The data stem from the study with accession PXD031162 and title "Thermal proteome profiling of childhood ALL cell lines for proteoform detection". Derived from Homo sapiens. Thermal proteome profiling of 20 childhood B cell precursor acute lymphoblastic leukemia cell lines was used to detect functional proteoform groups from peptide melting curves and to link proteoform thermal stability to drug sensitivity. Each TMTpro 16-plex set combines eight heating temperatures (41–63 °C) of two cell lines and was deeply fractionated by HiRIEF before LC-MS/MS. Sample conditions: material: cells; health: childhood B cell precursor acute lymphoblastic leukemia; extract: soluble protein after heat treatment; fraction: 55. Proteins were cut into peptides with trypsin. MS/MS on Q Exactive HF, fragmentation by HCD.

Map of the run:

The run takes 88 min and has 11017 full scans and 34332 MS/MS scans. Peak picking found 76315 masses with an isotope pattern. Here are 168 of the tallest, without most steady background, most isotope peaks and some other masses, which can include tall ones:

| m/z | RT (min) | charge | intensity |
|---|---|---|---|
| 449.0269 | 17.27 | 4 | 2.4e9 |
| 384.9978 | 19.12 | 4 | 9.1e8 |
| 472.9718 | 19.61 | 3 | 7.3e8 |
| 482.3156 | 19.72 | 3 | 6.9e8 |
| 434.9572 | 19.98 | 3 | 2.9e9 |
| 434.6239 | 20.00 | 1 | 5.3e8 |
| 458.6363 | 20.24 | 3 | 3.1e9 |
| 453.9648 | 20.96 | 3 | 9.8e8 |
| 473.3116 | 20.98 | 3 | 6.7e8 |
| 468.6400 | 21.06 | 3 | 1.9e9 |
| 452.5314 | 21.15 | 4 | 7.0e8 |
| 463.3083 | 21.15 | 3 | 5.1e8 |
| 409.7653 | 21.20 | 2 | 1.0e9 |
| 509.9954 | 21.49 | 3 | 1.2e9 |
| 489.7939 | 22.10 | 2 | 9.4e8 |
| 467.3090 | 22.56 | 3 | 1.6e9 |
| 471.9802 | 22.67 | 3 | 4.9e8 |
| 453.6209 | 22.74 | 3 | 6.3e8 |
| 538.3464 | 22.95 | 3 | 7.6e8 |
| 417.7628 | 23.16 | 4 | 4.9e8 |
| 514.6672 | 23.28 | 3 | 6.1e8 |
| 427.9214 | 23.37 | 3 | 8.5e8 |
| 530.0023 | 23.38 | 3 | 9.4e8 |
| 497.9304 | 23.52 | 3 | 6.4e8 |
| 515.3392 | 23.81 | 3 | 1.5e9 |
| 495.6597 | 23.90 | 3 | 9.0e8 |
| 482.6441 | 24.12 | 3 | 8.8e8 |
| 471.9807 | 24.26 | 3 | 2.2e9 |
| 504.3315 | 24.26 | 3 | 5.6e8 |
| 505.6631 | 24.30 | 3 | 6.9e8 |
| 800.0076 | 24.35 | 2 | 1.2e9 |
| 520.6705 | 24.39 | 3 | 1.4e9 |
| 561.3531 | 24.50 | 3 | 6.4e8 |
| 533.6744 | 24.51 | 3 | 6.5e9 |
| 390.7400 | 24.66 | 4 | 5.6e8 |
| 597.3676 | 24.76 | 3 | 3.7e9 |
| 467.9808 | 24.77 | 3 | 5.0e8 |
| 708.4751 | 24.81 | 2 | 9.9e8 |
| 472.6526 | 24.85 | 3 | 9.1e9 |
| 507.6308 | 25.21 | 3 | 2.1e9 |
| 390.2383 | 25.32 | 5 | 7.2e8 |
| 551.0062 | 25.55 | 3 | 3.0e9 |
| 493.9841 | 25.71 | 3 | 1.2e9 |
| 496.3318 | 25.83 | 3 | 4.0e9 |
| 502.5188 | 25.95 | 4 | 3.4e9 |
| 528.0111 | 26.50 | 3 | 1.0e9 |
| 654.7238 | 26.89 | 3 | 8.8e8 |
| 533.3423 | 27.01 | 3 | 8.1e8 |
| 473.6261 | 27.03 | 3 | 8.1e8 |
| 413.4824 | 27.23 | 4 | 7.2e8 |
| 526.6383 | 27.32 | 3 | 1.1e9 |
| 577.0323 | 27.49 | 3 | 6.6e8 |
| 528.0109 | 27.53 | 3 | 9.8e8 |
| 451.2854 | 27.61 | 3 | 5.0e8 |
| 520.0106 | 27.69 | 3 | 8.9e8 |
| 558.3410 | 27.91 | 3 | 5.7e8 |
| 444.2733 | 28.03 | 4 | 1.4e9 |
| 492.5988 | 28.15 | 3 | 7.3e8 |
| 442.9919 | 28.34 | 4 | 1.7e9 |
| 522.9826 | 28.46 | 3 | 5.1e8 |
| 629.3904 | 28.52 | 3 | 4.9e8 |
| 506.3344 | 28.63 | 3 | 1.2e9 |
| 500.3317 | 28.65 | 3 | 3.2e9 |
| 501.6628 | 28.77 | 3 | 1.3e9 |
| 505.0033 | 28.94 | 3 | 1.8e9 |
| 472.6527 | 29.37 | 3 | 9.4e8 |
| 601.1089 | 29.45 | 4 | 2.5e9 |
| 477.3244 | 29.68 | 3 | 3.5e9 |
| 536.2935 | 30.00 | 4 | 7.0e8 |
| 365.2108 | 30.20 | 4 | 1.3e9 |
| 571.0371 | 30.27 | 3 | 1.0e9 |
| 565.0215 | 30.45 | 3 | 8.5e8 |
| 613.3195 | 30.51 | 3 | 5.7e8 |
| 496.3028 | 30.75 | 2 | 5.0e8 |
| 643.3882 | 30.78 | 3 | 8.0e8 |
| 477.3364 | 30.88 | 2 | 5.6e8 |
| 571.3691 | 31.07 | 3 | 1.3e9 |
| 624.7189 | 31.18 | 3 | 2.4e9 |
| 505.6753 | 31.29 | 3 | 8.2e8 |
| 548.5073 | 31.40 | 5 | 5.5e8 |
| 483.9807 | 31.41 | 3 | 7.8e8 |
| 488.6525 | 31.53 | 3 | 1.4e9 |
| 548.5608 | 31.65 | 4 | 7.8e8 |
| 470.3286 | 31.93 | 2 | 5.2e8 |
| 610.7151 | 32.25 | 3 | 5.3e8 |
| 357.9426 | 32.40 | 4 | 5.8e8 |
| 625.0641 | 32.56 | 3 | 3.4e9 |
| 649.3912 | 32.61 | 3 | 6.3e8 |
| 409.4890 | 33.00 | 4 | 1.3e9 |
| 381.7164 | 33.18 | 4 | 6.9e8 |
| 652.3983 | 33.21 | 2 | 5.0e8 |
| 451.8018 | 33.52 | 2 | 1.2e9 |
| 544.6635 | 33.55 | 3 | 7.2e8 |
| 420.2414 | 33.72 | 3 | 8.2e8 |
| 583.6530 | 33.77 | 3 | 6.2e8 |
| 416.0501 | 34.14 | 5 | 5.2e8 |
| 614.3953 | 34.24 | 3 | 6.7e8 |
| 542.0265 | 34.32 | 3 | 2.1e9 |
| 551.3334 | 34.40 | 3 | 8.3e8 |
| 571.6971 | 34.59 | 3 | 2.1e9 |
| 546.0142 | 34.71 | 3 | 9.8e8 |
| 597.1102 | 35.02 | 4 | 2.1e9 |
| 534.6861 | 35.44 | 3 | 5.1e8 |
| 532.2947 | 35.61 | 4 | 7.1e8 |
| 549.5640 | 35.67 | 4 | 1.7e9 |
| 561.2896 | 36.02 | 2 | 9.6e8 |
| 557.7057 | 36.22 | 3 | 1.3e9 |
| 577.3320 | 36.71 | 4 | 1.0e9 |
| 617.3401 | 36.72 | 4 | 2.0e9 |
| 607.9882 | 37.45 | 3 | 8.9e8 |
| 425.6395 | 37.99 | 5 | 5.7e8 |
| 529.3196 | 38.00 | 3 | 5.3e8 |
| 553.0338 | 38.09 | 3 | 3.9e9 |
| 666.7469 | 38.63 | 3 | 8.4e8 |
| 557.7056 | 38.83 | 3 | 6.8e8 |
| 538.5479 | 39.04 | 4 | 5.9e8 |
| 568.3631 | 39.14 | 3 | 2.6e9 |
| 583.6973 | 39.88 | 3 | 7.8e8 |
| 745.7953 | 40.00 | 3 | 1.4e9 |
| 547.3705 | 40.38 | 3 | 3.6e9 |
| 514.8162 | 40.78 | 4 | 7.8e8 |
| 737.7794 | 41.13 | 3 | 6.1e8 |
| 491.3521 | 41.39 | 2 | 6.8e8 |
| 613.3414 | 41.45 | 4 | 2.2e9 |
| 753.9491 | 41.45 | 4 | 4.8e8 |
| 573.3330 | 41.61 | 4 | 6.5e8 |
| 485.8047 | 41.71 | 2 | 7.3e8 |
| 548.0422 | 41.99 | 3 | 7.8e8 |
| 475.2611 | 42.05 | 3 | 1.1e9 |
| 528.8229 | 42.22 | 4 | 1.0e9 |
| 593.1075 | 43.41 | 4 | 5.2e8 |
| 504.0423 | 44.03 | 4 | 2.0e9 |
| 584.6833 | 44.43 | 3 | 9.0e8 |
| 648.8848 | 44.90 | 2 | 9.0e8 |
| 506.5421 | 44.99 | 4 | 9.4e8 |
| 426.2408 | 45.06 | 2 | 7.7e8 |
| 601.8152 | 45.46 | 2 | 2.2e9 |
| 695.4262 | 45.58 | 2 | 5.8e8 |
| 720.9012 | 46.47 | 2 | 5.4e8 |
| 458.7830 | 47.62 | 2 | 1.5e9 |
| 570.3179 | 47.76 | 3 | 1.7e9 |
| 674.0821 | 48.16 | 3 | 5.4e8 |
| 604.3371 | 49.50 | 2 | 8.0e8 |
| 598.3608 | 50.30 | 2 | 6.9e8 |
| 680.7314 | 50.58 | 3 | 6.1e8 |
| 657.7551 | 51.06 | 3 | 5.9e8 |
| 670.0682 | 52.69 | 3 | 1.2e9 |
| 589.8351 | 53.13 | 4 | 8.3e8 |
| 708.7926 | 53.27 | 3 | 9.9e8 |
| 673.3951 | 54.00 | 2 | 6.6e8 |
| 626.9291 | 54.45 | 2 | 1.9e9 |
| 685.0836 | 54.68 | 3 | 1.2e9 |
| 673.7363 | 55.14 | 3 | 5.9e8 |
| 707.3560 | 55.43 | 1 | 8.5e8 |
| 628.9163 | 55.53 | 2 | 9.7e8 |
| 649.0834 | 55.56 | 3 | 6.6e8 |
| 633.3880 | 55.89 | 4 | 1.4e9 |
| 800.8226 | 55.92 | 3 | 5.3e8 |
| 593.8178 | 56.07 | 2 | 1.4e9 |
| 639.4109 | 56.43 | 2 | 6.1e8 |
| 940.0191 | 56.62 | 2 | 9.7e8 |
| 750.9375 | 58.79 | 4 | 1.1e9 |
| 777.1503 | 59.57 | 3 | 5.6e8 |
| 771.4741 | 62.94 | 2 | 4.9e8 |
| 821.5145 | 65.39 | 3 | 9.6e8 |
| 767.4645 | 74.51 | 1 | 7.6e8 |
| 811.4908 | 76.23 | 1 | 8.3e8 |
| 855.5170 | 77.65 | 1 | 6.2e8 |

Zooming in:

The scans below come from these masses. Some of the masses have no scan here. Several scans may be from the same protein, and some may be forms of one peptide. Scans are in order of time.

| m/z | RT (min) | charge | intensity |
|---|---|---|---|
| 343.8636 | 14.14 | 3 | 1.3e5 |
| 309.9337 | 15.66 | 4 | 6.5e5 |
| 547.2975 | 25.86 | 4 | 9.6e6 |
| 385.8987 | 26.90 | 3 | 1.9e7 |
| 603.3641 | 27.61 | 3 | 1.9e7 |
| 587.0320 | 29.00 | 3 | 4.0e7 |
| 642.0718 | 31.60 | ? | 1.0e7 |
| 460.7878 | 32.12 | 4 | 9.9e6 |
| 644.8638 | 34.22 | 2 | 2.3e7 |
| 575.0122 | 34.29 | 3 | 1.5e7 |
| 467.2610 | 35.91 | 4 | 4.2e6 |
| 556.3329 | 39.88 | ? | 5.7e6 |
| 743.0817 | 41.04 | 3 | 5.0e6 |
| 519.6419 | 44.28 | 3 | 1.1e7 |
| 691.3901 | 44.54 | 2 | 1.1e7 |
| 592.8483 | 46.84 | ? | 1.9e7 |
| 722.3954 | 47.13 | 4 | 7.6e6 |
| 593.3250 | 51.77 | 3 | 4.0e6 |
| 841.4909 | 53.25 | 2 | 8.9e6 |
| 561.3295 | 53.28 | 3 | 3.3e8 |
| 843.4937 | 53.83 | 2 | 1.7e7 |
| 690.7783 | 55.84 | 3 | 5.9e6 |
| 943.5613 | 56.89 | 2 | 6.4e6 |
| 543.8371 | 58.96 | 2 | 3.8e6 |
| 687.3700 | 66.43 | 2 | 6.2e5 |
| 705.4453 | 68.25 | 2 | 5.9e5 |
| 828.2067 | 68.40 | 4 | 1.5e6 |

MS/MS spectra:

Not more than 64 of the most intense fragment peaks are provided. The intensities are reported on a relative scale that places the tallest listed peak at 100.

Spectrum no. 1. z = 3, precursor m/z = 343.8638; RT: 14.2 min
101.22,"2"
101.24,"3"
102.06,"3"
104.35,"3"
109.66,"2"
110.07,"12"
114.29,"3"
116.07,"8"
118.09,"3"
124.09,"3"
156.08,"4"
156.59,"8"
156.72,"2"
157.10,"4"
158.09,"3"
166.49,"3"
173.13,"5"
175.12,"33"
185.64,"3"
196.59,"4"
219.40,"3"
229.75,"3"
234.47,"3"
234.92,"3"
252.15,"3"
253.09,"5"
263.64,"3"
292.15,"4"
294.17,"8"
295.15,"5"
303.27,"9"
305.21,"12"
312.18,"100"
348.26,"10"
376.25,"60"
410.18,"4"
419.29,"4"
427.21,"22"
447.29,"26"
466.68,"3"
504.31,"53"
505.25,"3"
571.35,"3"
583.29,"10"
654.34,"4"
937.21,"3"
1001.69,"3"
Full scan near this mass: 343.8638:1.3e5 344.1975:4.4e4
Labelled peaks:
* 110.07 = H immonium
* 156.59 = y2++
* 157.10 = int(GV)
* 158.09 = y1-NH3+
* 175.12 = y1+
* 253.09 = int(DH)
* 263.64 = y4++
* 292.15 = y5++
* 294.17 = y2-H2O+
* 295.15 = y2-NH3+
* 305.21 = tag ion
* 312.18 = y2+
* 348.26 = a1+
* 376.25 = b1+
* 410.18 = y3-NH3+
* 419.29 = a2+
* 427.21 = y3+
* 447.29 = b2+
* 504.31 = b3+
* 583.29 = y5+
* 654.34 = y6+
Proposed sequence: (+304.21)-AAGVDHR, confident, 99%
Source protein: Proteasome subunit beta type-9 (PSMB9, P28065)

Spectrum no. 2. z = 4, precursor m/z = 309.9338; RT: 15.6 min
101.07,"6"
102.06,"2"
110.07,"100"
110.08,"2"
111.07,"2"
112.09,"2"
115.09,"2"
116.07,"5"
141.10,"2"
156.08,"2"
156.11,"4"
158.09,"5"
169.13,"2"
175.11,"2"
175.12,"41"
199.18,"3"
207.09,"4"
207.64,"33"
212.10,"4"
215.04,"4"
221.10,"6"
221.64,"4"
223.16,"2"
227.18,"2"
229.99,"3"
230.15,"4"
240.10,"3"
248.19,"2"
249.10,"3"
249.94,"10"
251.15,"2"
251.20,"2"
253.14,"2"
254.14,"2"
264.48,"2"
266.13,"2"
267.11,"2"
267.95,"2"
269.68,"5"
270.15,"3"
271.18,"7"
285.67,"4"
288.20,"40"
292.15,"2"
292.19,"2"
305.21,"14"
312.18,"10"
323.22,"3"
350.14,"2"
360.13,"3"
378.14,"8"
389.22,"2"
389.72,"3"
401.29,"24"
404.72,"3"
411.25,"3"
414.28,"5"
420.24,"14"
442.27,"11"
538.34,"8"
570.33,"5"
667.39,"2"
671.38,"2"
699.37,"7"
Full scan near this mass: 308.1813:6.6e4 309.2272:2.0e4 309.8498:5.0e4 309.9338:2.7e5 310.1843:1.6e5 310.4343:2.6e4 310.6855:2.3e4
Labelled peaks:
* 101.07 = Q immonium
* 102.06 = E immonium
* 110.07 = H immonium
* 112.09 = R-NH3 immonium
* 158.09 = y1-NH3+
* 175.12 = y1+
* 199.18 = int(IL-CO)
* 221.64 = b1++
* 223.16 = int(HI-CO)
* 227.18 = int(IL)
* 249.10 = int(EH-H2O)
* 251.15 = int(HI)
* 267.11 = int(EH)
* 269.68 = y4++
* 271.18 = y2-NH3+
* 285.67 = b2++
* 288.20 = y2+
* 305.21 = tag ion
* 389.22 = y6-H2O++
* 389.72 = y6-NH3++
* 401.29 = y3+
* 414.28 = a1+
* 442.27 = b1+
* 538.34 = y4+
* 570.33 = b2+
* 667.39 = y5+
* 671.38 = a3+
* 699.37 = b3+
Proposed sequence: (+304.21)-HQEHILR, confident, 99%
Source protein: Transcription intermediary factor 1-beta (TRIM28, Q13263)

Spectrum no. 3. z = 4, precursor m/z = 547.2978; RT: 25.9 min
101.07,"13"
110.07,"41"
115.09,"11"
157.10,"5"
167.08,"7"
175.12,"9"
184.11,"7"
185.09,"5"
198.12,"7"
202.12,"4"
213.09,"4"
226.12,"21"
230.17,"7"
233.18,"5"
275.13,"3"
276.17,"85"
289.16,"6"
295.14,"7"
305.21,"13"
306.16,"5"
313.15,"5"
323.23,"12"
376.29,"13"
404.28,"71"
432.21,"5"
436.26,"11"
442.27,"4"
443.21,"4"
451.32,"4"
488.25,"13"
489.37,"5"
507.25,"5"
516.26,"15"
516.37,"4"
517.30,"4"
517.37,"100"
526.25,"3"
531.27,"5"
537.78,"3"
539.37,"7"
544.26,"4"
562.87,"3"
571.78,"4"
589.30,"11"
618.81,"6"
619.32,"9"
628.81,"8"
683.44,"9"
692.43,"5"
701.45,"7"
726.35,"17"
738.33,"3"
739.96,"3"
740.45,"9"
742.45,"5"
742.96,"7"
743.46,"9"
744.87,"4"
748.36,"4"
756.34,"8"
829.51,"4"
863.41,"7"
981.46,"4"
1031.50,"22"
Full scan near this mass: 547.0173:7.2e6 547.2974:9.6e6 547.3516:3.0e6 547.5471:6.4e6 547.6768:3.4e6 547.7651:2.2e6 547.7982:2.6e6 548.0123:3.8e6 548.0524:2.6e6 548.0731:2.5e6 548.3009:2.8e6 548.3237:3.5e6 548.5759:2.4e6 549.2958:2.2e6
Labelled peaks:
* 101.07 = Q immonium
* 110.07 = H immonium
* 157.10 = int(PS-CO)
* 167.08 = int(PS-H2O)
* 175.12 = y1+
* 185.09 = int(PS)
* 198.12 = int(PQ-CO)
* 213.09 = int(PD)
* 226.12 = int(PQ)
* 275.13 = int(HH)
* 276.17 = y2+
* 295.14 = int(PSQ-H2O)
* 305.21 = tag ion
* 306.16 = int(PAH)
* 313.15 = int(PSQ)
* 376.29 = a1+
* 404.28 = b1+
* 432.21 = y7++
* 443.21 = int(PAHH)
* 488.25 = y4+
* 489.37 = a2+
* 507.25 = y9-H2O++
* 516.26 = y9++
* 517.37 = b2+
* 531.27 = int(PQPAH)
* 544.26 = int(PAHHT)
* 571.78 = y10-NH3++
* 589.30 = y5+
* 628.81 = y11++
* 683.44 = b4-H2O+
* 701.45 = b4+
* 726.35 = y6+
* 829.51 = b5+
* 863.41 = y7+
* 1031.50 = y9+
Proposed sequence: (+304.21)-VLPSQTPQPAHHTPDTR, confident, 99%
Source protein: Abscission/NoCut checkpoint regulator (ZFYVE19, Q96K21)

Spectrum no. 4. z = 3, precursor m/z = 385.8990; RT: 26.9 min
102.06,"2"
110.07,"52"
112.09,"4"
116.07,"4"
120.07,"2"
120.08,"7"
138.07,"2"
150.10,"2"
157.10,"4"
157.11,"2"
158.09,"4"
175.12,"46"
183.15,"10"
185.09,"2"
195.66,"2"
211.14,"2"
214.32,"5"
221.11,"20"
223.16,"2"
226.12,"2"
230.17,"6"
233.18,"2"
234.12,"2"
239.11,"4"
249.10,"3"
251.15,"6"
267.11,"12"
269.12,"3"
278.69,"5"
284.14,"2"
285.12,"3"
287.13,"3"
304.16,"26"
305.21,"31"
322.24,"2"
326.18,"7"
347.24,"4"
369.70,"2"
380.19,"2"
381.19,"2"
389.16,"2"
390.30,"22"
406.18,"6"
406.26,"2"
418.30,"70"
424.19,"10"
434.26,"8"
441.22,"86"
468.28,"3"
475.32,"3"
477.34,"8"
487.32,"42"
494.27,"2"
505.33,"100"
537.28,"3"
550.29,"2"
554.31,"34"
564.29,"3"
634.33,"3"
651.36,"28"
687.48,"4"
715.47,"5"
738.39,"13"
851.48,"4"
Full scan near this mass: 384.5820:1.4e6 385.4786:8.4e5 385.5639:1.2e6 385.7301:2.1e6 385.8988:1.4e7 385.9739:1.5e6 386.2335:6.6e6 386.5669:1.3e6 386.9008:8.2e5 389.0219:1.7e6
Labelled peaks:
* 102.06 = E immonium
* 110.07 = H immonium
* 112.09 = R-NH3 immonium
* 157.10 = int(SP-CO)
* 157.11 = y1-H2O+
* 158.09 = y1-NH3+
* 175.12 = y1+
* 183.15 = int(PL-CO)
* 185.09 = int(SP)
* 211.14 = int(PL)
* 221.11 = y3++
* 223.16 = int(LH-CO)
* 239.11 = int(HE-CO)
* 249.10 = int(HE-H2O)
* 251.15 = int(LH)
* 267.11 = int(HE)
* 287.13 = y2-NH3+
* 304.16 = y2+
* 305.21 = tag ion
* 326.18 = y5++
* 369.70 = y6++
* 380.19 = int(LHE)
* 390.30 = a1+
* 418.30 = b1+
* 424.19 = y3-NH3+
* 441.22 = y3+
* 477.34 = a2+
* 487.32 = b2-H2O+
* 505.33 = b2+
* 537.28 = y4-NH3+
* 554.31 = y4+
* 634.33 = y5-NH3+
* 651.36 = y5+
* 687.48 = a4+
* 715.47 = b4+
* 738.39 = y6+
Proposed sequence: (+304.21)-LSPLHER, confident, 99%
Source protein: Proteasome subunit beta type-9 (PSMB9, P28065)

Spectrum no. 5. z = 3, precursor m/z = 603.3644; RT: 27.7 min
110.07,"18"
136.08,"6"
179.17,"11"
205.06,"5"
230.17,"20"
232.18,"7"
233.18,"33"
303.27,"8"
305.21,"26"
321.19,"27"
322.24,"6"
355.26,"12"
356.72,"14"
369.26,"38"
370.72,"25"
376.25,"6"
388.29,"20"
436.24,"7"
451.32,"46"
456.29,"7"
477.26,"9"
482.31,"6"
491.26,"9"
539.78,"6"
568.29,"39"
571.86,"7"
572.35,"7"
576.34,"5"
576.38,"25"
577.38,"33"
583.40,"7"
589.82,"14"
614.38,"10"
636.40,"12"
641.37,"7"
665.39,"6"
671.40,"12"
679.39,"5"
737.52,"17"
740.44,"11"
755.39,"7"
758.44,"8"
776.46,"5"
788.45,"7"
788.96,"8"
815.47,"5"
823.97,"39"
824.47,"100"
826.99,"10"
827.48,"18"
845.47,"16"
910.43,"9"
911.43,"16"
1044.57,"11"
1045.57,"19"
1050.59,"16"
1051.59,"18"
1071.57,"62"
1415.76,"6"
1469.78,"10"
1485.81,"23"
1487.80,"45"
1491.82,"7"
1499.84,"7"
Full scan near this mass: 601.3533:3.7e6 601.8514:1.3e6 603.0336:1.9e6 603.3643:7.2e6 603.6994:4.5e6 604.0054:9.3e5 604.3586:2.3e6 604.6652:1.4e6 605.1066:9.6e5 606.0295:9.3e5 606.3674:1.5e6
Labelled peaks:
* 136.08 = Y immonium
* 305.21 = tag ion
* 369.26 = b1++
* 451.32 = y1+
* 482.31 = b3++
* 614.38 = y2+
* 671.40 = y3+
* 679.39 = b7++
* 737.52 = b1+
* 758.44 = y4+
* 845.47 = y5+
* 1071.57 = y7+
Proposed sequence: (+304.21)-K(+304.21)PESSGYK(+304.21), confident, 99%
Source protein: Ubinuclein-1 (UBN1, Q9NPG3)

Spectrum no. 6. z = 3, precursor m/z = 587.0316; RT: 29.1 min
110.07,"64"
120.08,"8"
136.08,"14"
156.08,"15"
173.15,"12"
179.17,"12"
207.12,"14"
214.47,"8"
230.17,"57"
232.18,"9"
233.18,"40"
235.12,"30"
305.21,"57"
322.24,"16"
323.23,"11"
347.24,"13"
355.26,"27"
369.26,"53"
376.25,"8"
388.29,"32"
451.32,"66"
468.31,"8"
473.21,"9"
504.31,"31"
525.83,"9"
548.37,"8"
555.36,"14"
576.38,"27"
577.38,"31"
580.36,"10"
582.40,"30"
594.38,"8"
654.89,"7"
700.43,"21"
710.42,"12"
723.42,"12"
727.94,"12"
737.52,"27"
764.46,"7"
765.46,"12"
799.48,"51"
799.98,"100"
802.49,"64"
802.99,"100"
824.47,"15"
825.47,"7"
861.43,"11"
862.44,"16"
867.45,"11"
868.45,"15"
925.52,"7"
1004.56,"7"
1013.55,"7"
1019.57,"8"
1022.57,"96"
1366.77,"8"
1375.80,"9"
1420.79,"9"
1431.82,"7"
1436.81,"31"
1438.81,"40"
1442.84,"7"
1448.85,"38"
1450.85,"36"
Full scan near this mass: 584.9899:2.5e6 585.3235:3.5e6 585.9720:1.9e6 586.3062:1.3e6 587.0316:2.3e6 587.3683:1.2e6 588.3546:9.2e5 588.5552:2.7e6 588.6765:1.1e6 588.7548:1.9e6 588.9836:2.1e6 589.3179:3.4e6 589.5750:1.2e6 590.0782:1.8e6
Labelled peaks:
* 305.21 = tag ion
* 369.26 = b1++
* 451.32 = y1+
* 468.31 = b3++
* 594.38 = y2+
* 654.89 = b6++
* 723.42 = y3+
* 737.52 = b1+
* 824.47 = y4+
* 925.52 = y5+
* 1004.56 = y6-H2O+
* 1022.57 = y6+
Proposed sequence: (+304.21)-K(+304.21)PTTEE(+14.02)K(+304.21), possible, 55% / (+304.21)-K(+304.21)PTTE(+14.02)EK(+304.21), unlikely, 35%
Source protein: Large ribosomal subunit protein uL4 (RPL4, P36578)

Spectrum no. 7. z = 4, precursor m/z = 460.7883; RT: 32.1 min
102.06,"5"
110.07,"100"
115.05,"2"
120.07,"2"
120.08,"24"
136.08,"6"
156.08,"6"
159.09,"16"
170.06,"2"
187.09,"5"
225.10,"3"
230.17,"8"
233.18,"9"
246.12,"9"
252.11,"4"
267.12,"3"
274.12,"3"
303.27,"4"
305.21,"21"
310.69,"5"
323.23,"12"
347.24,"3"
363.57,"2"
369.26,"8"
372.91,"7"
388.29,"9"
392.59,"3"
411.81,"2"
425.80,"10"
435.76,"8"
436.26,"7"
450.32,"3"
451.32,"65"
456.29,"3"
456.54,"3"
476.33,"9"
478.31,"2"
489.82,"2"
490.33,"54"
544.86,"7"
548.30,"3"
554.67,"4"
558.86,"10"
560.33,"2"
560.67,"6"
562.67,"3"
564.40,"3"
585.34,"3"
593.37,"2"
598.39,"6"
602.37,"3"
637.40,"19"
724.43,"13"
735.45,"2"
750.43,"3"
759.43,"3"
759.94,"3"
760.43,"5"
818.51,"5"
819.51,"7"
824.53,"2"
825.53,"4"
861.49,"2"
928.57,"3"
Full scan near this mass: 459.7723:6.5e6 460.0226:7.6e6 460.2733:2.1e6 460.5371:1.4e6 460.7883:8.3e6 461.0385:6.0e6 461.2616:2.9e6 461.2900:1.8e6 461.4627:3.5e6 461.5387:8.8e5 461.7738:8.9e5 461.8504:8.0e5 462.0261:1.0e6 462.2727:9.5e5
Labelled peaks:
* 102.06 = E immonium
* 110.07 = H immonium
* 159.09 = W immonium
* 225.10 = int(HS)
* 246.12 = int(SW-CO)
* 274.12 = int(SW)
* 305.21 = tag ion
* 310.69 = y2-NH3++
* 369.26 = b1++
* 372.91 = b4+++
* 425.80 = b2++
* 451.32 = y1+
* 456.29 = parent-H2O++++
* 456.54 = parent-NH3++++
* 490.33 = b3++
* 558.86 = b4++
* 593.37 = b5-H2O++
* 602.37 = b5++
* 637.40 = y2+
* 724.43 = y3+
* 861.49 = y4+
Proposed sequence: (+304.21)-K(+304.21)LEHSWK(+304.21), confident, 99%
Source protein: Putative PIP5K1A and PSMD4-like protein (PIPSL, A2A3N6) (or a close relative)

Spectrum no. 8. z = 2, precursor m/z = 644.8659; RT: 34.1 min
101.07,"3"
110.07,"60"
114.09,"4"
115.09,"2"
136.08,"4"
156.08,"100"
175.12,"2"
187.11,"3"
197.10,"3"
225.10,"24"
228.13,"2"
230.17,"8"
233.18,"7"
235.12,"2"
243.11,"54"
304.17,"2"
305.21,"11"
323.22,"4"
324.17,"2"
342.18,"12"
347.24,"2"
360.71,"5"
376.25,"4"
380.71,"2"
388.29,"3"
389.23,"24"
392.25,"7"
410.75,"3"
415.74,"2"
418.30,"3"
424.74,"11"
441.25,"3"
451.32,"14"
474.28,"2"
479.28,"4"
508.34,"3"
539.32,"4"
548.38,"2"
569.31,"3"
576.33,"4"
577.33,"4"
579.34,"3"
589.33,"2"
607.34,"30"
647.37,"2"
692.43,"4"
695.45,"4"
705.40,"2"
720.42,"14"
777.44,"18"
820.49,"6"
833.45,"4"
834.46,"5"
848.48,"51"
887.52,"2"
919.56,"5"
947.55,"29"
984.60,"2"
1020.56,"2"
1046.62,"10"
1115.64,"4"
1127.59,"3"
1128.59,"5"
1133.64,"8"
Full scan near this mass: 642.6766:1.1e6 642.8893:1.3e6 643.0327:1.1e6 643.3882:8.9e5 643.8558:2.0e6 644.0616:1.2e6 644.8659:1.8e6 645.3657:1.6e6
Labelled peaks:
* 101.07 = Q immonium
* 110.07 = H immonium
* 156.08 = y1+
* 187.11 = int(VS)
* 225.10 = y2-H2O+
* 228.13 = int(GAV)
* 243.11 = y2+
* 305.21 = tag ion
* 324.17 = y3-H2O+
* 342.18 = y3+
* 392.25 = b1+
* 441.25 = y4+
* 479.28 = b2+
* 569.31 = y6+
* 579.34 = a3+
* 589.33 = b3-H2O+
* 607.34 = b3+
* 692.43 = a4+
* 720.42 = b4+
* 777.44 = b5+
* 820.49 = a6+
* 848.48 = b6+
* 919.56 = a7+
* 947.55 = b7+
* 1046.62 = b8+
* 1115.64 = b9-H2O+
* 1133.64 = b9+
Proposed sequence: (+304.21)-SSQIGAVVSH, confident, 99%
Source protein: Pyridoxine-5'-phosphate oxidase (PNPO, Q9NVS9)

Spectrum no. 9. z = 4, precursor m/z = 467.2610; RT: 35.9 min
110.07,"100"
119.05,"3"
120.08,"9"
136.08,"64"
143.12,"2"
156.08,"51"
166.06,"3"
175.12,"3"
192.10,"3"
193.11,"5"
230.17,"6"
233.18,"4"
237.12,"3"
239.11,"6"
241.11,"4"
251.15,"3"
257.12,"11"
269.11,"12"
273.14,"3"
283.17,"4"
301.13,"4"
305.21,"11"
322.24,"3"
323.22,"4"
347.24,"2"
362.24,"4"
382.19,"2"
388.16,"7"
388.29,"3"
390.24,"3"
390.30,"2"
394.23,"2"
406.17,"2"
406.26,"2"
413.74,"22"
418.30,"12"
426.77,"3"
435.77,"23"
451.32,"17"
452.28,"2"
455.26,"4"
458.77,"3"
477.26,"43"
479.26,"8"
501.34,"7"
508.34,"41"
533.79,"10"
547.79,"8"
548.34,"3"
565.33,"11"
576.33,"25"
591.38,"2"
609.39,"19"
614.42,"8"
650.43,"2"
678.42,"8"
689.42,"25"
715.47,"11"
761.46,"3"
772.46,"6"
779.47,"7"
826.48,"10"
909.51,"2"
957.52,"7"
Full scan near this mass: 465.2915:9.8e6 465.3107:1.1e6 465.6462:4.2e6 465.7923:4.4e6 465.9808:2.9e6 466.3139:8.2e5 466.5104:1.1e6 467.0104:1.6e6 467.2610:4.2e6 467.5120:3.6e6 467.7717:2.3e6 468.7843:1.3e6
Labelled peaks:
* 110.07 = H immonium
* 136.08 = Y immonium
* 241.11 = int(HM-CO)
* 251.15 = int(LH)
* 269.11 = int(HM)
* 273.14 = int(HY-CO)
* 301.13 = int(HY)
* 305.21 = tag ion
* 362.24 = b1+
* 382.19 = int(LHM)
* 406.17 = int(HMH)
* 413.74 = b5++
* 451.32 = y1+
* 455.26 = y5++
* 477.26 = b2+
* 479.26 = b6++
* 508.34 = y2+
* 547.79 = b7++
* 548.34 = a3+
* 576.33 = b3+
* 591.38 = y3-H2O+
* 609.39 = y3+
* 689.42 = b4+
* 772.46 = y4+
* 826.48 = b5+
* 909.51 = y5+
* 957.52 = b6+
Proposed sequence: (+304.21)-GDVLHMHYTGK(+304.21), confident, 99%
Source protein: Peptidyl-prolyl cis-trans isomerase FKBP2 (FKBP2, P26885)

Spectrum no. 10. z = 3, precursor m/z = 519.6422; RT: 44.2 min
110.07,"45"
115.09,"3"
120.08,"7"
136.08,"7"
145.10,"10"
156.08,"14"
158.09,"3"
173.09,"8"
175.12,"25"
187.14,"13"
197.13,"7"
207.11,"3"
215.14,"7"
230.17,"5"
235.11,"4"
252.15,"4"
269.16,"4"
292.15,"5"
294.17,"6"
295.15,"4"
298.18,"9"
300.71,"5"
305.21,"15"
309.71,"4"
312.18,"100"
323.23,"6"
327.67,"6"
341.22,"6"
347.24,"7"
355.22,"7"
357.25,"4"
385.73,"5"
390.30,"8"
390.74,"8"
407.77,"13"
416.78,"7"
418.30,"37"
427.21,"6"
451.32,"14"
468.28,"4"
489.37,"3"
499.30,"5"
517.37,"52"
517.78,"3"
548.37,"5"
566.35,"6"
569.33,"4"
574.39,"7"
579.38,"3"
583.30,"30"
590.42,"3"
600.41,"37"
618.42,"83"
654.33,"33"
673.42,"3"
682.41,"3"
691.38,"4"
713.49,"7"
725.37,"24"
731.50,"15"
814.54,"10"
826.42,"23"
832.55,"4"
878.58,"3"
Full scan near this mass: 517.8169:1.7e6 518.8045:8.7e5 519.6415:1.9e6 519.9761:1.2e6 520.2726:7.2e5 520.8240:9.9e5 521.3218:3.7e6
Against scan 1, the neutral mass is about 527.34 Da heavier. Recurring here: scan 1's y1+, y2+, y3+, y5+, y5++ and y6+.
Labelled peaks:
* 110.07 = H immonium
* 145.10 = int(TA-CO)
* 158.09 = y1-NH3+
* 173.09 = int(TA)
* 175.12 = y1+
* 187.14 = int(TI-CO)
* 197.13 = int(TI-H2O)
* 215.14 = int(TI)
* 292.15 = y5++
* 294.17 = y2-H2O+
* 295.15 = y2-NH3+
* 305.21 = tag ion
* 312.18 = y2+
* 327.67 = y6++
* 390.30 = a1+
* 418.30 = b1+
* 427.21 = y3+
* 489.37 = a2+
* 517.37 = b2+
* 583.30 = y5+
* 590.42 = a3+
* 600.41 = b3-H2O+
* 618.42 = b3+
* 654.33 = y6+
* 713.49 = b4-H2O+
* 725.37 = y7+
* 731.50 = b4+
* 814.54 = b5-H2O+
* 826.42 = y8+
* 832.55 = b5+
Proposed sequence: (+304.21)-LVTITAAGVDHR, confident, 99%
Source protein: Proteasome subunit beta type-9 (PSMB9, P28065)

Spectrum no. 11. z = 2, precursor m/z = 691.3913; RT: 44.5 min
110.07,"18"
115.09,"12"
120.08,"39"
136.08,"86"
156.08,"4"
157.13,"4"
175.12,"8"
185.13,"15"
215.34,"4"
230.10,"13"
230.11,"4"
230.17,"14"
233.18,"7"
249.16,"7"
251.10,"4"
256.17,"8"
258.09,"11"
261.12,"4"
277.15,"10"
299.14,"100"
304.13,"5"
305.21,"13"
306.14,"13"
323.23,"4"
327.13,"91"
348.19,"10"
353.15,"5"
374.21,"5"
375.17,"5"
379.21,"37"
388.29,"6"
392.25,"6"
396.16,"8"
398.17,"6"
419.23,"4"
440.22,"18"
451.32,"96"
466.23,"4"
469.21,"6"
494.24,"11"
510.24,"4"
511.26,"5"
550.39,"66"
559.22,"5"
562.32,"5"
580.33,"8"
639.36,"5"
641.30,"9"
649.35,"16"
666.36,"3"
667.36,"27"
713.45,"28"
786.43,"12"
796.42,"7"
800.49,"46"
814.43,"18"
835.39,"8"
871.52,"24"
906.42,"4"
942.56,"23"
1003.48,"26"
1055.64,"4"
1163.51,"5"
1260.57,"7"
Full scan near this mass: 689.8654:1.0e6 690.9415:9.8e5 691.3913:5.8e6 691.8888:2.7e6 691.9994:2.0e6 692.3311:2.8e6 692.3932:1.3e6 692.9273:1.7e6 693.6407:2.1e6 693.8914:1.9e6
Labelled peaks:
* 136.08 = Y immonium
* 157.13 = int(IA-CO)
* 185.13 = int(IA)
* 230.11 = int(AAS)
* 249.16 = int(YI-CO)
* 251.10 = int(SY)
* 256.17 = int(IAA)
* 277.15 = int(YI)
* 299.14 = a2+
* 305.21 = tag ion
* 327.13 = b2+
* 348.19 = int(YIA)
* 419.23 = int(YIAA)
* 440.22 = b3+
* 451.32 = y1+
* 511.26 = b4+
* 550.39 = y2+
* 713.45 = y3+
* 800.49 = y4+
* 871.52 = y5+
* 942.56 = y6+
* 1055.64 = y7+
Proposed sequence: YYIAASYVK(+304.21), confident, 99%
Source protein: Gamma-glutamyl hydrolase (GGH, Q92820)

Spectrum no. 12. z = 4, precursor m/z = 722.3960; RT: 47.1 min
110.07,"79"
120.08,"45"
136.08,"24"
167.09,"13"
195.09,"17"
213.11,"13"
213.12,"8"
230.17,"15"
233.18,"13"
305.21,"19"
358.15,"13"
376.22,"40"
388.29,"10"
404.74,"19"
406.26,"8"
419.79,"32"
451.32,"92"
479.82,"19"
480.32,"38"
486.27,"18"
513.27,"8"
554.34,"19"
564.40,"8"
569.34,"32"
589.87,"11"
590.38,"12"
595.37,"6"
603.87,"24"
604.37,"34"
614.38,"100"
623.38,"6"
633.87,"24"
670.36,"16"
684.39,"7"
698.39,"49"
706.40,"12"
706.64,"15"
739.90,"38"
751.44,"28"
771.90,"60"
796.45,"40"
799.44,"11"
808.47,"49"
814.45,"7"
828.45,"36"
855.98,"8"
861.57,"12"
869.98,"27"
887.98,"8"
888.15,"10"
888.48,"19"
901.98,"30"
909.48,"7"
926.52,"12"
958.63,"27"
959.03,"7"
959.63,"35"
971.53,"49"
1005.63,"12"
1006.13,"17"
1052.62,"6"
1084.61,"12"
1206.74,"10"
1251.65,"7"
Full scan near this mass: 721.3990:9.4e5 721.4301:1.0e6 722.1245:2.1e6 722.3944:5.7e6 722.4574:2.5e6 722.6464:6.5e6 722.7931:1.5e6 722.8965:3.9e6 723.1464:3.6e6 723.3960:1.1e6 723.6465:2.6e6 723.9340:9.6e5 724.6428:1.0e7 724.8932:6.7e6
Labelled peaks:
* 110.07 = H immonium
* 120.08 = F immonium
* 136.08 = Y immonium
* 167.09 = int(GH-CO)
* 195.09 = int(GH)
* 305.21 = tag ion
* 358.15 = int(YGH)
* 376.22 = y3++
* 404.74 = y4++
* 406.26 = b1+
* 419.79 = b2++
* 451.32 = y1+
* 486.27 = y5++
* 569.34 = b5++
* 614.38 = y2+
* 633.87 = b6++
* 698.39 = b7++
* 706.40 = parent-CH4SO++++
* 706.64 = parent-CH4SO++++ 13C
* 751.44 = y3+
* 771.90 = b8++
* 808.47 = y4+
* 828.45 = b9++
* 901.98 = b10++
* 971.53 = y5+
* 1005.63 = b4-NH3+
* 1084.61 = y6+
Proposed sequence: (+304.21)-TK(+304.21)PSDEEM(+15.99)LFIYGHYK(+304.21), confident, 99%
Source protein: Acyl-CoA-binding protein (DBI, P07108)

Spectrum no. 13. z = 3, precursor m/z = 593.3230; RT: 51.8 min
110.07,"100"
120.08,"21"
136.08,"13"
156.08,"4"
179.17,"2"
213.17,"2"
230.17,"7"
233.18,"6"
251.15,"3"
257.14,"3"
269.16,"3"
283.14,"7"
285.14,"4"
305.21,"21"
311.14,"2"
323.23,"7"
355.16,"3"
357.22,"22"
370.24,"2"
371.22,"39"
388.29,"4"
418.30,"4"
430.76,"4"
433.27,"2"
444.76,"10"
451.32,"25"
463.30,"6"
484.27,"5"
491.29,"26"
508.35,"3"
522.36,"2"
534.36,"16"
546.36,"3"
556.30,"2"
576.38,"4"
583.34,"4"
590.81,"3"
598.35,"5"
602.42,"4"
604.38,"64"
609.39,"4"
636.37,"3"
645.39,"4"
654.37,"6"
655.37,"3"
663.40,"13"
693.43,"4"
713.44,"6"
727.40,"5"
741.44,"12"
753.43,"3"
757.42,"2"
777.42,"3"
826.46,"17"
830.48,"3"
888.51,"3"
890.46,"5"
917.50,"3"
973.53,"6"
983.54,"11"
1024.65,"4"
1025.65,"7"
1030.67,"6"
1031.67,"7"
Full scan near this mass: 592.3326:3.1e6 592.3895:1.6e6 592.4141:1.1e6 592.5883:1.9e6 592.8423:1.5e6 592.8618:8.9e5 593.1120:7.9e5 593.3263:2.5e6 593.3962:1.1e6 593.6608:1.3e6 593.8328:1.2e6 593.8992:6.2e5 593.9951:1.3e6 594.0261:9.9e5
Labelled peaks:
* 110.07 = H immonium
* 120.08 = F immonium
* 136.08 = Y immonium
* 251.15 = int(LH)
* 257.14 = int(HF-CO)
* 283.14 = int(FY-CO)
* 285.14 = int(HF)
* 305.21 = tag ion
* 311.14 = int(FY)
* 371.22 = b3++
* 444.76 = b4++
* 451.32 = y1+
* 463.30 = a1+
* 491.29 = b1+
* 534.36 = y2-CH4SO+
* 576.38 = a2+
* 590.81 = b6++
* 598.35 = y2+
* 604.38 = b2+
* 663.40 = y3-CH4SO+
* 713.44 = a3+
* 727.40 = y3+
* 741.44 = b3+
* 826.46 = y4-CH4SO+
* 888.51 = b4+
* 890.46 = y4+
* 973.53 = y5-CH4SO+
Proposed sequence: (+304.21)-WLHFYEM(+15.99)K(+304.21), confident, 99%
Source protein: Ester hydrolase C11orf54 (C11orf54, Q9H0W9)

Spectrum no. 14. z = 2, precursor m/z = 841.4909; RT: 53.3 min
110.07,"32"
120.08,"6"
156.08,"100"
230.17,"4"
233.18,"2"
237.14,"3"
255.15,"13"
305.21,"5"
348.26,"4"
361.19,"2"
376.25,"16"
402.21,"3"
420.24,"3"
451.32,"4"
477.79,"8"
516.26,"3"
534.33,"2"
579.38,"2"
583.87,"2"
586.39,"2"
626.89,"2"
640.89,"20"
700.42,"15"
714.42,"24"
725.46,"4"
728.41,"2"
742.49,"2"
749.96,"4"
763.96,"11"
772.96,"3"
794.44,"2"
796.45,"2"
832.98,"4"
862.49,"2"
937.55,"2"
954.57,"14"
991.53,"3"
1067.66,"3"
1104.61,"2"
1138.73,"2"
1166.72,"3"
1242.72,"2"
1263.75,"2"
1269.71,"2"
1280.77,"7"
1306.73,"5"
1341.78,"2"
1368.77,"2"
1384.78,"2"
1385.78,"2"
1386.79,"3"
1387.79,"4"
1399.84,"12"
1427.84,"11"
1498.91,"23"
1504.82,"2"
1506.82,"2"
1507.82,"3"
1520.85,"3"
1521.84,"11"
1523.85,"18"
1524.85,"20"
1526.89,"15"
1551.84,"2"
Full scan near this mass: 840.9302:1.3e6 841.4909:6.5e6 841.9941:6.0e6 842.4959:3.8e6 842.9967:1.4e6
Labelled peaks:
* 110.07 = H immonium
* 120.08 = F immonium
* 156.08 = y1+
* 237.14 = y2-H2O+
* 255.15 = y2+
* 305.21 = tag ion
* 348.26 = a1+
* 361.19 = int(VNF)
* 376.25 = b1+
* 402.21 = y3+
* 477.79 = b6++
* 516.26 = y4+
* 534.33 = b7++
* 583.87 = b8++
* 586.39 = b3+
* 640.89 = b9++
* 714.42 = b10++
* 725.46 = b4-NH3+
* 728.41 = y6+
* 742.49 = b4+
* 763.96 = b11++
* 832.98 = parent-NH3++
* 937.55 = b6-NH3+
* 954.57 = b6+
* 1067.66 = b7+
* 1138.73 = a8+
* 1166.72 = b8+
* 1263.75 = b9-NH3+
* 1280.77 = b9+
* 1306.73 = y11+
* 1399.84 = a10+
* 1427.84 = b10+
* 1498.91 = a11+
* 1526.89 = b11+
Proposed sequence: (+304.21)-APIRPDIVNFVH, confident, 99%
Source protein: Large ribosomal subunit protein uL4 (RPL4, P36578)

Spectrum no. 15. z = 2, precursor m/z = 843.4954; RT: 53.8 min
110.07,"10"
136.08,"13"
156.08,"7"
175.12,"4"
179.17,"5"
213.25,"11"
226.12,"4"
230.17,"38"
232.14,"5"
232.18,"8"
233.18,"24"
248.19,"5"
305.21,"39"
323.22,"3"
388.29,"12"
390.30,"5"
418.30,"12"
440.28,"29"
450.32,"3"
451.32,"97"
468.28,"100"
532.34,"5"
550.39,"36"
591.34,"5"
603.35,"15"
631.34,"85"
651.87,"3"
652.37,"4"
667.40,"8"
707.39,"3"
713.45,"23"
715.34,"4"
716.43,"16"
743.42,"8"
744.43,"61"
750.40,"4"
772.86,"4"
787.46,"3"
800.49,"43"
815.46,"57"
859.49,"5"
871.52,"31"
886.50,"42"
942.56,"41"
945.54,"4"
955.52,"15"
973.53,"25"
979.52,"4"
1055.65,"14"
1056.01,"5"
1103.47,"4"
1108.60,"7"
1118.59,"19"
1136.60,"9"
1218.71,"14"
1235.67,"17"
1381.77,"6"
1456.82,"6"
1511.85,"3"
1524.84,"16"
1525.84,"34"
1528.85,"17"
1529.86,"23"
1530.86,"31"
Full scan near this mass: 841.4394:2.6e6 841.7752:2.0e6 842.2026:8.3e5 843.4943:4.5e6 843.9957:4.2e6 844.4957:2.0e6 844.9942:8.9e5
Relative to scan 11, this peptide measures about 304.21 Da heavier. Recurring here: that scan's y1+, y2+, y3+, y4+, y5+, y6+ and y7+. Shifted by that mass: scan 11's b2+ to 631.34, b3+ to 744.43, b4+ to 815.46.
Labelled peaks:
* 136.08 = Y immonium
* 305.21 = tag ion
* 440.28 = a1+
* 451.32 = y1+
* 468.28 = b1+
* 550.39 = y2+
* 603.35 = a2+
* 631.34 = b2+
* 713.45 = y3+
* 716.43 = a3+
* 744.43 = b3+
* 800.49 = y4+
* 815.46 = b4+
* 871.52 = y5+
* 886.50 = b5+
* 942.56 = y6+
* 945.54 = a6+
* 955.52 = b6-H2O+
* 973.53 = b6+
* 1055.65 = y7+
* 1108.60 = a7+
* 1118.59 = b7-H2O+
* 1136.60 = b7+
* 1218.71 = y8+
* 1235.67 = b8+
Proposed sequence: (+304.21)-YYIAASYVK(+304.21), confident, 99%
Source protein: Gamma-glutamyl hydrolase (GGH, Q92820)

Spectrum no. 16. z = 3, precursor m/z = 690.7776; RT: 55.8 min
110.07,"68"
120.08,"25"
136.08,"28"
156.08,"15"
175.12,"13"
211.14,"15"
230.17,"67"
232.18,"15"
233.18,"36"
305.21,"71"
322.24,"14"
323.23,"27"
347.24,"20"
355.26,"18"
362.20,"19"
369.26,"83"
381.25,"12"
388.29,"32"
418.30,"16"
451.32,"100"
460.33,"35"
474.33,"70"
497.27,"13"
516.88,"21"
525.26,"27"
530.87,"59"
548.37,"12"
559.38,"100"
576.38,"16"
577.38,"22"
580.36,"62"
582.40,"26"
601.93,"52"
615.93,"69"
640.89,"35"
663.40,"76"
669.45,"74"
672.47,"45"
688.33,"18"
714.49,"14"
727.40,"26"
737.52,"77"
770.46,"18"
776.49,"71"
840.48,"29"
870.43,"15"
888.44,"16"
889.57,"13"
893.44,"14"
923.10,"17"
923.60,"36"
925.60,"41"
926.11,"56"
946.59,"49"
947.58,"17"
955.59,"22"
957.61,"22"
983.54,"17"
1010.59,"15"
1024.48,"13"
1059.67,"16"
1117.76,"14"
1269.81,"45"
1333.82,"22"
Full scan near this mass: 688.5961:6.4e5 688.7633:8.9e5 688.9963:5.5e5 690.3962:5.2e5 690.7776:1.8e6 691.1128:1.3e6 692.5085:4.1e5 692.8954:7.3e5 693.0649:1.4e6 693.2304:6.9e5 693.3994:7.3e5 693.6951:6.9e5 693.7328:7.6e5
Labelled peaks:
* 305.21 = tag ion
* 369.26 = b1++
* 381.25 = int(PIIG)
* 451.32 = y1+
* 474.33 = b3++
* 530.87 = b4++
* 559.38 = b5++
* 580.36 = y2+
* 615.93 = b6++
* 663.40 = y3-CH4SO+
* 669.45 = parent-CH4SO+++
* 672.47 = b7++
* 727.40 = y3+
* 737.52 = b1+
* 776.49 = y4-CH4SO+
* 840.48 = y4+
* 889.57 = y5-CH4SO+
* 946.59 = y6-CH4SO+
* 1010.59 = y6+
* 1059.67 = y7-CH4SO+
* 1117.76 = b5+
* 1269.81 = y9-CH4SO+
* 1333.82 = y9+
Proposed sequence: (+304.21)-K(+304.21)PIIGILM(+15.99)Q(+0.98)K(+304.21), confident, 99%
Source protein: Gamma-glutamyl hydrolase (GGH, Q92820)

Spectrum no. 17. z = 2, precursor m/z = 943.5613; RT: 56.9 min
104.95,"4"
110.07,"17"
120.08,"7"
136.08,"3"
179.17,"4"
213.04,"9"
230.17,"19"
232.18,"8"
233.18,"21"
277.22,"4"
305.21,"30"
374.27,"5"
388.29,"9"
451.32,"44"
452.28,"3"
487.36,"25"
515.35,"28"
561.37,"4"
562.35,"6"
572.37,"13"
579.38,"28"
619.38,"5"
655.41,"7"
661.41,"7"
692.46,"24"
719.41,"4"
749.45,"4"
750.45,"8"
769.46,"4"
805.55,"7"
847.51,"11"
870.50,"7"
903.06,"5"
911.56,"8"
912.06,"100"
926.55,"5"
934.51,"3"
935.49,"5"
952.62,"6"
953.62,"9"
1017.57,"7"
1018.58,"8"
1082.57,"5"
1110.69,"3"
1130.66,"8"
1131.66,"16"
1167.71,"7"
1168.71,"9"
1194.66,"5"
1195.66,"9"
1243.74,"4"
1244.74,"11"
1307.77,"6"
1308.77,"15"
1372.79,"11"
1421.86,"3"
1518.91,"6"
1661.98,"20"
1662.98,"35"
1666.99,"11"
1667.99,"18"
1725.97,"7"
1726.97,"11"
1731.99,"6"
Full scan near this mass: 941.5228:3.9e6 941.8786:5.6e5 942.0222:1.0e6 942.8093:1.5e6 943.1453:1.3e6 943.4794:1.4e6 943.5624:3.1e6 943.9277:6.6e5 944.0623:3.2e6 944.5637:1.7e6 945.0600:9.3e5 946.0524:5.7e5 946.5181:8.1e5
Labelled peaks:
* 120.08 = F immonium
* 305.21 = tag ion
* 374.27 = a1+
* 451.32 = y1+
* 487.36 = a2+
* 515.35 = b2+
* 561.37 = y2-H2O+
* 562.35 = y2-NH3+
* 572.37 = b3+
* 579.38 = y2+
* 655.41 = b4-CH4SO+
* 692.46 = y3+
* 719.41 = b4+
* 769.46 = b6-CH4SO+
* 805.55 = y4+
* 870.50 = b7-CH4SO+
* 911.56 = parent-CH4SO++
* 934.51 = b7+
* 952.62 = y5+
* 1017.57 = b8-CH4SO+
* 1018.58 = b8-CH4SO+ 13C
* 1110.69 = y7+
* 1130.66 = b9-CH4SO+
* 1167.71 = y8+
* 1168.71 = y8+ 13C
* 1194.66 = b9+
* 1243.74 = b10-CH4SO+
* 1307.77 = y10-CH4SO+
Proposed sequence: (+304.21)-PIGM(+15.99)GGTFIIQK(+304.21), confident, 99%
Source protein: Ester hydrolase C11orf54 (C11orf54, Q9H0W9)

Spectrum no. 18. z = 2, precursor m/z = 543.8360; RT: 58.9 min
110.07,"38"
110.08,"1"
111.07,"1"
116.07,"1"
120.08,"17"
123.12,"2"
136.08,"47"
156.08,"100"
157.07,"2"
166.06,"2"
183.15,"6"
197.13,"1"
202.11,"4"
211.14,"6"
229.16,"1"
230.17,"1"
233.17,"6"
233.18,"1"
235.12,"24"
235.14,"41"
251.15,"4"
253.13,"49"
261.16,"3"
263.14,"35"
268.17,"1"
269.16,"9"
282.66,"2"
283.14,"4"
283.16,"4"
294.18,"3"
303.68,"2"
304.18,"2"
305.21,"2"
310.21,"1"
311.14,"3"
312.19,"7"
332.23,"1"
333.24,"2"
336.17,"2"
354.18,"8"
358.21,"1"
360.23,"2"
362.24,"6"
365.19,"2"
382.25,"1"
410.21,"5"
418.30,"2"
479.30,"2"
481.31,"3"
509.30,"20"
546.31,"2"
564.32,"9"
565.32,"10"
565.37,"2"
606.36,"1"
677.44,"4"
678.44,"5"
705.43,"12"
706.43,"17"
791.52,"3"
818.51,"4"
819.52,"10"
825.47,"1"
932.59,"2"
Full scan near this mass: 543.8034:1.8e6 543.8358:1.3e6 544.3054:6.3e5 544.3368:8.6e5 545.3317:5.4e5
Labelled peaks:
* 110.07 = H immonium
* 120.08 = F immonium
* 156.08 = y1+
* 251.15 = y2-H2O+
* 269.16 = y2+
* 305.21 = tag ion
* 310.21 = int(PVL)
* 362.24 = b1+
* 382.25 = y3+
* 481.31 = y4+
* 509.30 = b2+
* 606.36 = b3+
* 705.43 = b4+
* 818.51 = b5+
Proposed sequence: (+304.21)-GFPVLLH, confident, 98%
Source protein: HBS1-like protein (HBS1L, Q9Y450)

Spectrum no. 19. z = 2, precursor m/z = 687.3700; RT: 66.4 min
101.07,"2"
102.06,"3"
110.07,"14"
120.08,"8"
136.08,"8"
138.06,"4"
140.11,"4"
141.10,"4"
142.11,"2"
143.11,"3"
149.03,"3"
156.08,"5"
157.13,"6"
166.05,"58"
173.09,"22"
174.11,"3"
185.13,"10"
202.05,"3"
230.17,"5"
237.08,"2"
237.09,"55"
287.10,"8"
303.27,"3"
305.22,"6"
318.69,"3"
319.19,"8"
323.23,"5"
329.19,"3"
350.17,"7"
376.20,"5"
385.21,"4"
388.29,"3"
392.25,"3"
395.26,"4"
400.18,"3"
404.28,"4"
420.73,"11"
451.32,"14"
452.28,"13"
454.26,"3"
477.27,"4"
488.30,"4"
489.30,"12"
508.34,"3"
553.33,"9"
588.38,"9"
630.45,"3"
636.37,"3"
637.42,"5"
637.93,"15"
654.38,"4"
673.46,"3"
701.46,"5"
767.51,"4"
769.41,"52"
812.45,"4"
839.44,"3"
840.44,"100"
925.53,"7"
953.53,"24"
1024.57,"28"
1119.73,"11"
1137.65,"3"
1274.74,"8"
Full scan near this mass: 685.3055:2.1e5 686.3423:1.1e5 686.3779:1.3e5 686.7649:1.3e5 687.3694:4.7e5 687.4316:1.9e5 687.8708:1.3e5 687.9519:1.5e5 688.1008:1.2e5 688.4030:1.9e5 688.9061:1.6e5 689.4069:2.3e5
Labelled peaks:
* 102.06 = y1-CH4SO+
* 120.08 = F immonium
* 157.13 = int(AI-CO)
* 166.05 = y1+
* 173.09 = y2-CH4SO+
* 185.13 = int(AI)
* 237.09 = y2+
* 305.22 = tag ion
* 350.17 = y3+
* 452.28 = b1+
* 553.33 = b2+
* 636.37 = b3-H2O+
* 654.38 = b3+
* 769.41 = b4+
* 812.45 = a5+
* 840.44 = b5+
* 925.53 = a6+
* 953.53 = b6+
* 1024.57 = b7+
* 1137.65 = b8+
Proposed sequence: (+304.21)-FTTDAIALAM(+15.99), confident, 99%
Source protein: Proteasome subunit beta type-9 (PSMB9, P28065)

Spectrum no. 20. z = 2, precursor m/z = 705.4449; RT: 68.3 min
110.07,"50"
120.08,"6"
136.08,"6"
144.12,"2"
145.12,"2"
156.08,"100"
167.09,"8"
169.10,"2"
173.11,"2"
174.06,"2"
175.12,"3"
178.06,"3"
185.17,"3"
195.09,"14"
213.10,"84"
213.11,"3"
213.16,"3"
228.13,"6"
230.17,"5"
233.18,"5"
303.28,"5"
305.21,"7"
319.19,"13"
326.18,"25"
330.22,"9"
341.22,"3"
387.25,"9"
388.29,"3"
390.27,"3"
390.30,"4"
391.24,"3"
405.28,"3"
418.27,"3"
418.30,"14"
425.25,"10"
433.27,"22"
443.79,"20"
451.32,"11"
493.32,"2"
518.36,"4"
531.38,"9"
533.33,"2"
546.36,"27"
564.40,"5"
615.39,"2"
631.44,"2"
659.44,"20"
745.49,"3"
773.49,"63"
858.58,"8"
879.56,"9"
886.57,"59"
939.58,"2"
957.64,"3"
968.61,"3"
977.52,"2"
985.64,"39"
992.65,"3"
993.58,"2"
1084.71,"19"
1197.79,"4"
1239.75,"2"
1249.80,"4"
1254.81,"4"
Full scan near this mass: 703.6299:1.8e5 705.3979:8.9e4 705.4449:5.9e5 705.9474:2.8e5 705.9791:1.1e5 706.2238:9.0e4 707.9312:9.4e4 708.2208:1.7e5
Labelled peaks:
* 110.07 = H immonium
* 156.08 = y1+
* 185.17 = int(LV-CO)
* 195.09 = y2-H2O+
* 213.10 = y2+
* 213.16 = int(LV)
* 228.13 = int(LN)
* 305.21 = tag ion
* 326.18 = y3+
* 341.22 = int(LLN)
* 405.28 = a1+
* 425.25 = y4+
* 433.27 = b1+
* 518.36 = a2+
* 546.36 = b2+
* 631.44 = a3+
* 659.44 = b3+
* 745.49 = a4+
* 773.49 = b4+
* 858.58 = a5+
* 886.57 = b5+
* 957.64 = a6+
* 968.61 = b6-NH3+
* 985.64 = b6+
* 1084.71 = b7+
* 1197.79 = b8+
* 1254.81 = b9+
Proposed sequence: (+304.21)-QLLNLVVIGH, confident, 99%
Source protein: HBS1-like protein (HBS1L, Q9Y450)

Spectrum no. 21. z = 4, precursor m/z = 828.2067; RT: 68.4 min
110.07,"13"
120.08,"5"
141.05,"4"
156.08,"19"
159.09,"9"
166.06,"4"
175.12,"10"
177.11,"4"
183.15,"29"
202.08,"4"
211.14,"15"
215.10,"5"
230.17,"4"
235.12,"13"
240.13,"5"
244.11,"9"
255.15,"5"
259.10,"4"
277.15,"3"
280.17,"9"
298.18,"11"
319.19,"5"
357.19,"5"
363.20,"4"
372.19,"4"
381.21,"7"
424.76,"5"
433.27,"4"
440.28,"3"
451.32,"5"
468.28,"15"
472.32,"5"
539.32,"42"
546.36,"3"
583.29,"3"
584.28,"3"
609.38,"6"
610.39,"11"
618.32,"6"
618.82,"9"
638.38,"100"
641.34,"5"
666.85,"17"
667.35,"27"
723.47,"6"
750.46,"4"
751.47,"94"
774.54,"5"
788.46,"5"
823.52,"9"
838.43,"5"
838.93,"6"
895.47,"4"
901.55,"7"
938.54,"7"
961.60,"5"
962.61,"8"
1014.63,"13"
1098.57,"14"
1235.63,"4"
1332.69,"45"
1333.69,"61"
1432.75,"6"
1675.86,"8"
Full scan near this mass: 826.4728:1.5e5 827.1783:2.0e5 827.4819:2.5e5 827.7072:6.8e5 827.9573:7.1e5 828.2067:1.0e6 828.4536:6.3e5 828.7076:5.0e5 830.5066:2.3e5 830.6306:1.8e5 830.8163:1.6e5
Labelled peaks:
* 110.07 = H immonium
* 159.09 = W immonium
* 175.12 = y1+
* 183.15 = int(IP-CO)
* 202.08 = int(NS)
* 211.14 = int(IP)
* 235.12 = int(PH)
* 244.11 = int(GW)
* 259.10 = int(NSG)
* 280.17 = int(PLS-H2O)
* 298.18 = int(PLS)
* 357.19 = int(IGW)
* 372.19 = int(NSGL)
* 440.28 = a1+
* 468.28 = b1+
* 472.32 = y4+
* 539.32 = b2+
* 609.38 = y5+
* 610.39 = a3+
* 618.32 = y10++
* 618.82 = y10++ 13C
* 638.38 = b3+
* 666.85 = y11++
* 667.35 = y11++ 13C
* 723.47 = a4+
* 751.47 = b4+
* 823.52 = y7+
* 938.54 = y8+
* 961.60 = b6+
* 962.61 = b6+ 13C
* 1098.57 = y9+
* 1235.63 = y10+
* 1332.69 = y11+
* 1333.69 = y11+ 13C
Proposed sequence: (+304.21)-YAVIPLSTNSGLIGWVPHC(+57.02)DTLHALIR via the M+2 peak, probable, 95%
Source protein: Serine/threonine-protein kinase mTOR (MTOR, P42345)

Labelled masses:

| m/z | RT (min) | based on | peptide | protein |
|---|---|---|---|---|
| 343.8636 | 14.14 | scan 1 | (+304.21)-AAGVDHR | PSMB9 |
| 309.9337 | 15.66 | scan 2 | (+304.21)-HQEHILR | TRIM28 |
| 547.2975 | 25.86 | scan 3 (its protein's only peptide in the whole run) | (+304.21)-VLPSQTPQPAHHTPDTR | ZFYVE19 (rests on one peptide) |
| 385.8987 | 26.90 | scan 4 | (+304.21)-LSPLHER | PSMB9 |
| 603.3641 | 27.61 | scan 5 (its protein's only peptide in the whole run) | (+304.21)-K(+304.21)PESSGYK(+304.21) | UBN1 (rests on one peptide) |
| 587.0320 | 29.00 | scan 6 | (+304.21)-K(+304.21)PTTEE(+14.02)K(+304.21) (site uncertain) | RPL4 |
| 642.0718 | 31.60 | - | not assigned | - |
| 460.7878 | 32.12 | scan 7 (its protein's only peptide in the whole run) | (+304.21)-K(+304.21)LEHSWK(+304.21) | PIPSL (or a close relative) (rests on one peptide) |
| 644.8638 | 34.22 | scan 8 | (+304.21)-SSQIGAVVSH | PNPO |
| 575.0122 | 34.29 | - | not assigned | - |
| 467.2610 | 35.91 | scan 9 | (+304.21)-GDVLHMHYTGK(+304.21) | FKBP2 |
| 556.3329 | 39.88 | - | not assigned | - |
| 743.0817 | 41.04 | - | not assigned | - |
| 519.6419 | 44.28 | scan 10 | (+304.21)-LVTITAAGVDHR | PSMB9 |
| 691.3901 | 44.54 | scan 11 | YYIAASYVK(+304.21) | GGH |
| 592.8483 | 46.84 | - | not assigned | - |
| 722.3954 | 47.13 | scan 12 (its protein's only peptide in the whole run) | (+304.21)-TK(+304.21)PSDEEM(+15.99)LFIYGHYK(+304.21) | DBI (rests on one peptide) |
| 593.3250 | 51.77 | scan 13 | (+304.21)-WLHFYEM(+15.99)K(+304.21) | C11orf54 |
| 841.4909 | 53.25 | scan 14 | (+304.21)-APIRPDIVNFVH | RPL4 |
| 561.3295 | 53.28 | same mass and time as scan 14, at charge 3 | (+304.21)-APIRPDIVNFVH | RPL4 |
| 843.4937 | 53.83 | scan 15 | (+304.21)-YYIAASYVK(+304.21) | GGH |
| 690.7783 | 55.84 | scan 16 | (+304.21)-K(+304.21)PIIGILM(+15.99)Q(+0.98)K(+304.21) | GGH |
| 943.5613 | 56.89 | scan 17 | (+304.21)-PIGM(+15.99)GGTFIIQK(+304.21) | C11orf54 |
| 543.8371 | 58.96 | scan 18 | (+304.21)-GFPVLLH | HBS1L |
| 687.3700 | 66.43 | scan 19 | (+304.21)-FTTDAIALAM(+15.99) | PSMB9 |
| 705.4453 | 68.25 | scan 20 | (+304.21)-QLLNLVVIGH | HBS1L |
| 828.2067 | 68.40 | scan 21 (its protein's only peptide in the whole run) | (+304.21)-YAVIPLSTNSGLIGWVPHC(+57.02)DTLHALIR via the M+2 peak | MTOR (rests on one peptide) |

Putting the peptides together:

- Scans 1, 4, 10 and 19: 4 peptides of Proteasome subunit beta type-9 (PSMB9, P28065). These scans cover residues 54-60, 174-183 and 195-206 of its 219 residues.
- Scans 6 and 14: 2 peptides of Large ribosomal subunit protein uL4 (RPL4, P36578). These scans cover residues 30-41 and 417-423 of its 427 residues.
- Scans 11, 15 and 16: 2 peptides of Gamma-glutamyl hydrolase (GGH, Q92820). These scans cover residues 33-42 and 54-62 of its 318 residues.
- Scans 13 and 17: 2 peptides of Ester hydrolase C11orf54 (C11orf54, Q9H0W9). These scans cover residues 200-211 and 237-244 of its 315 residues.
- Scans 18 and 20: 2 peptides of HBS1-like protein (HBS1L, Q9Y450). These scans cover residues 259-268 and 597-603 of its 684 residues.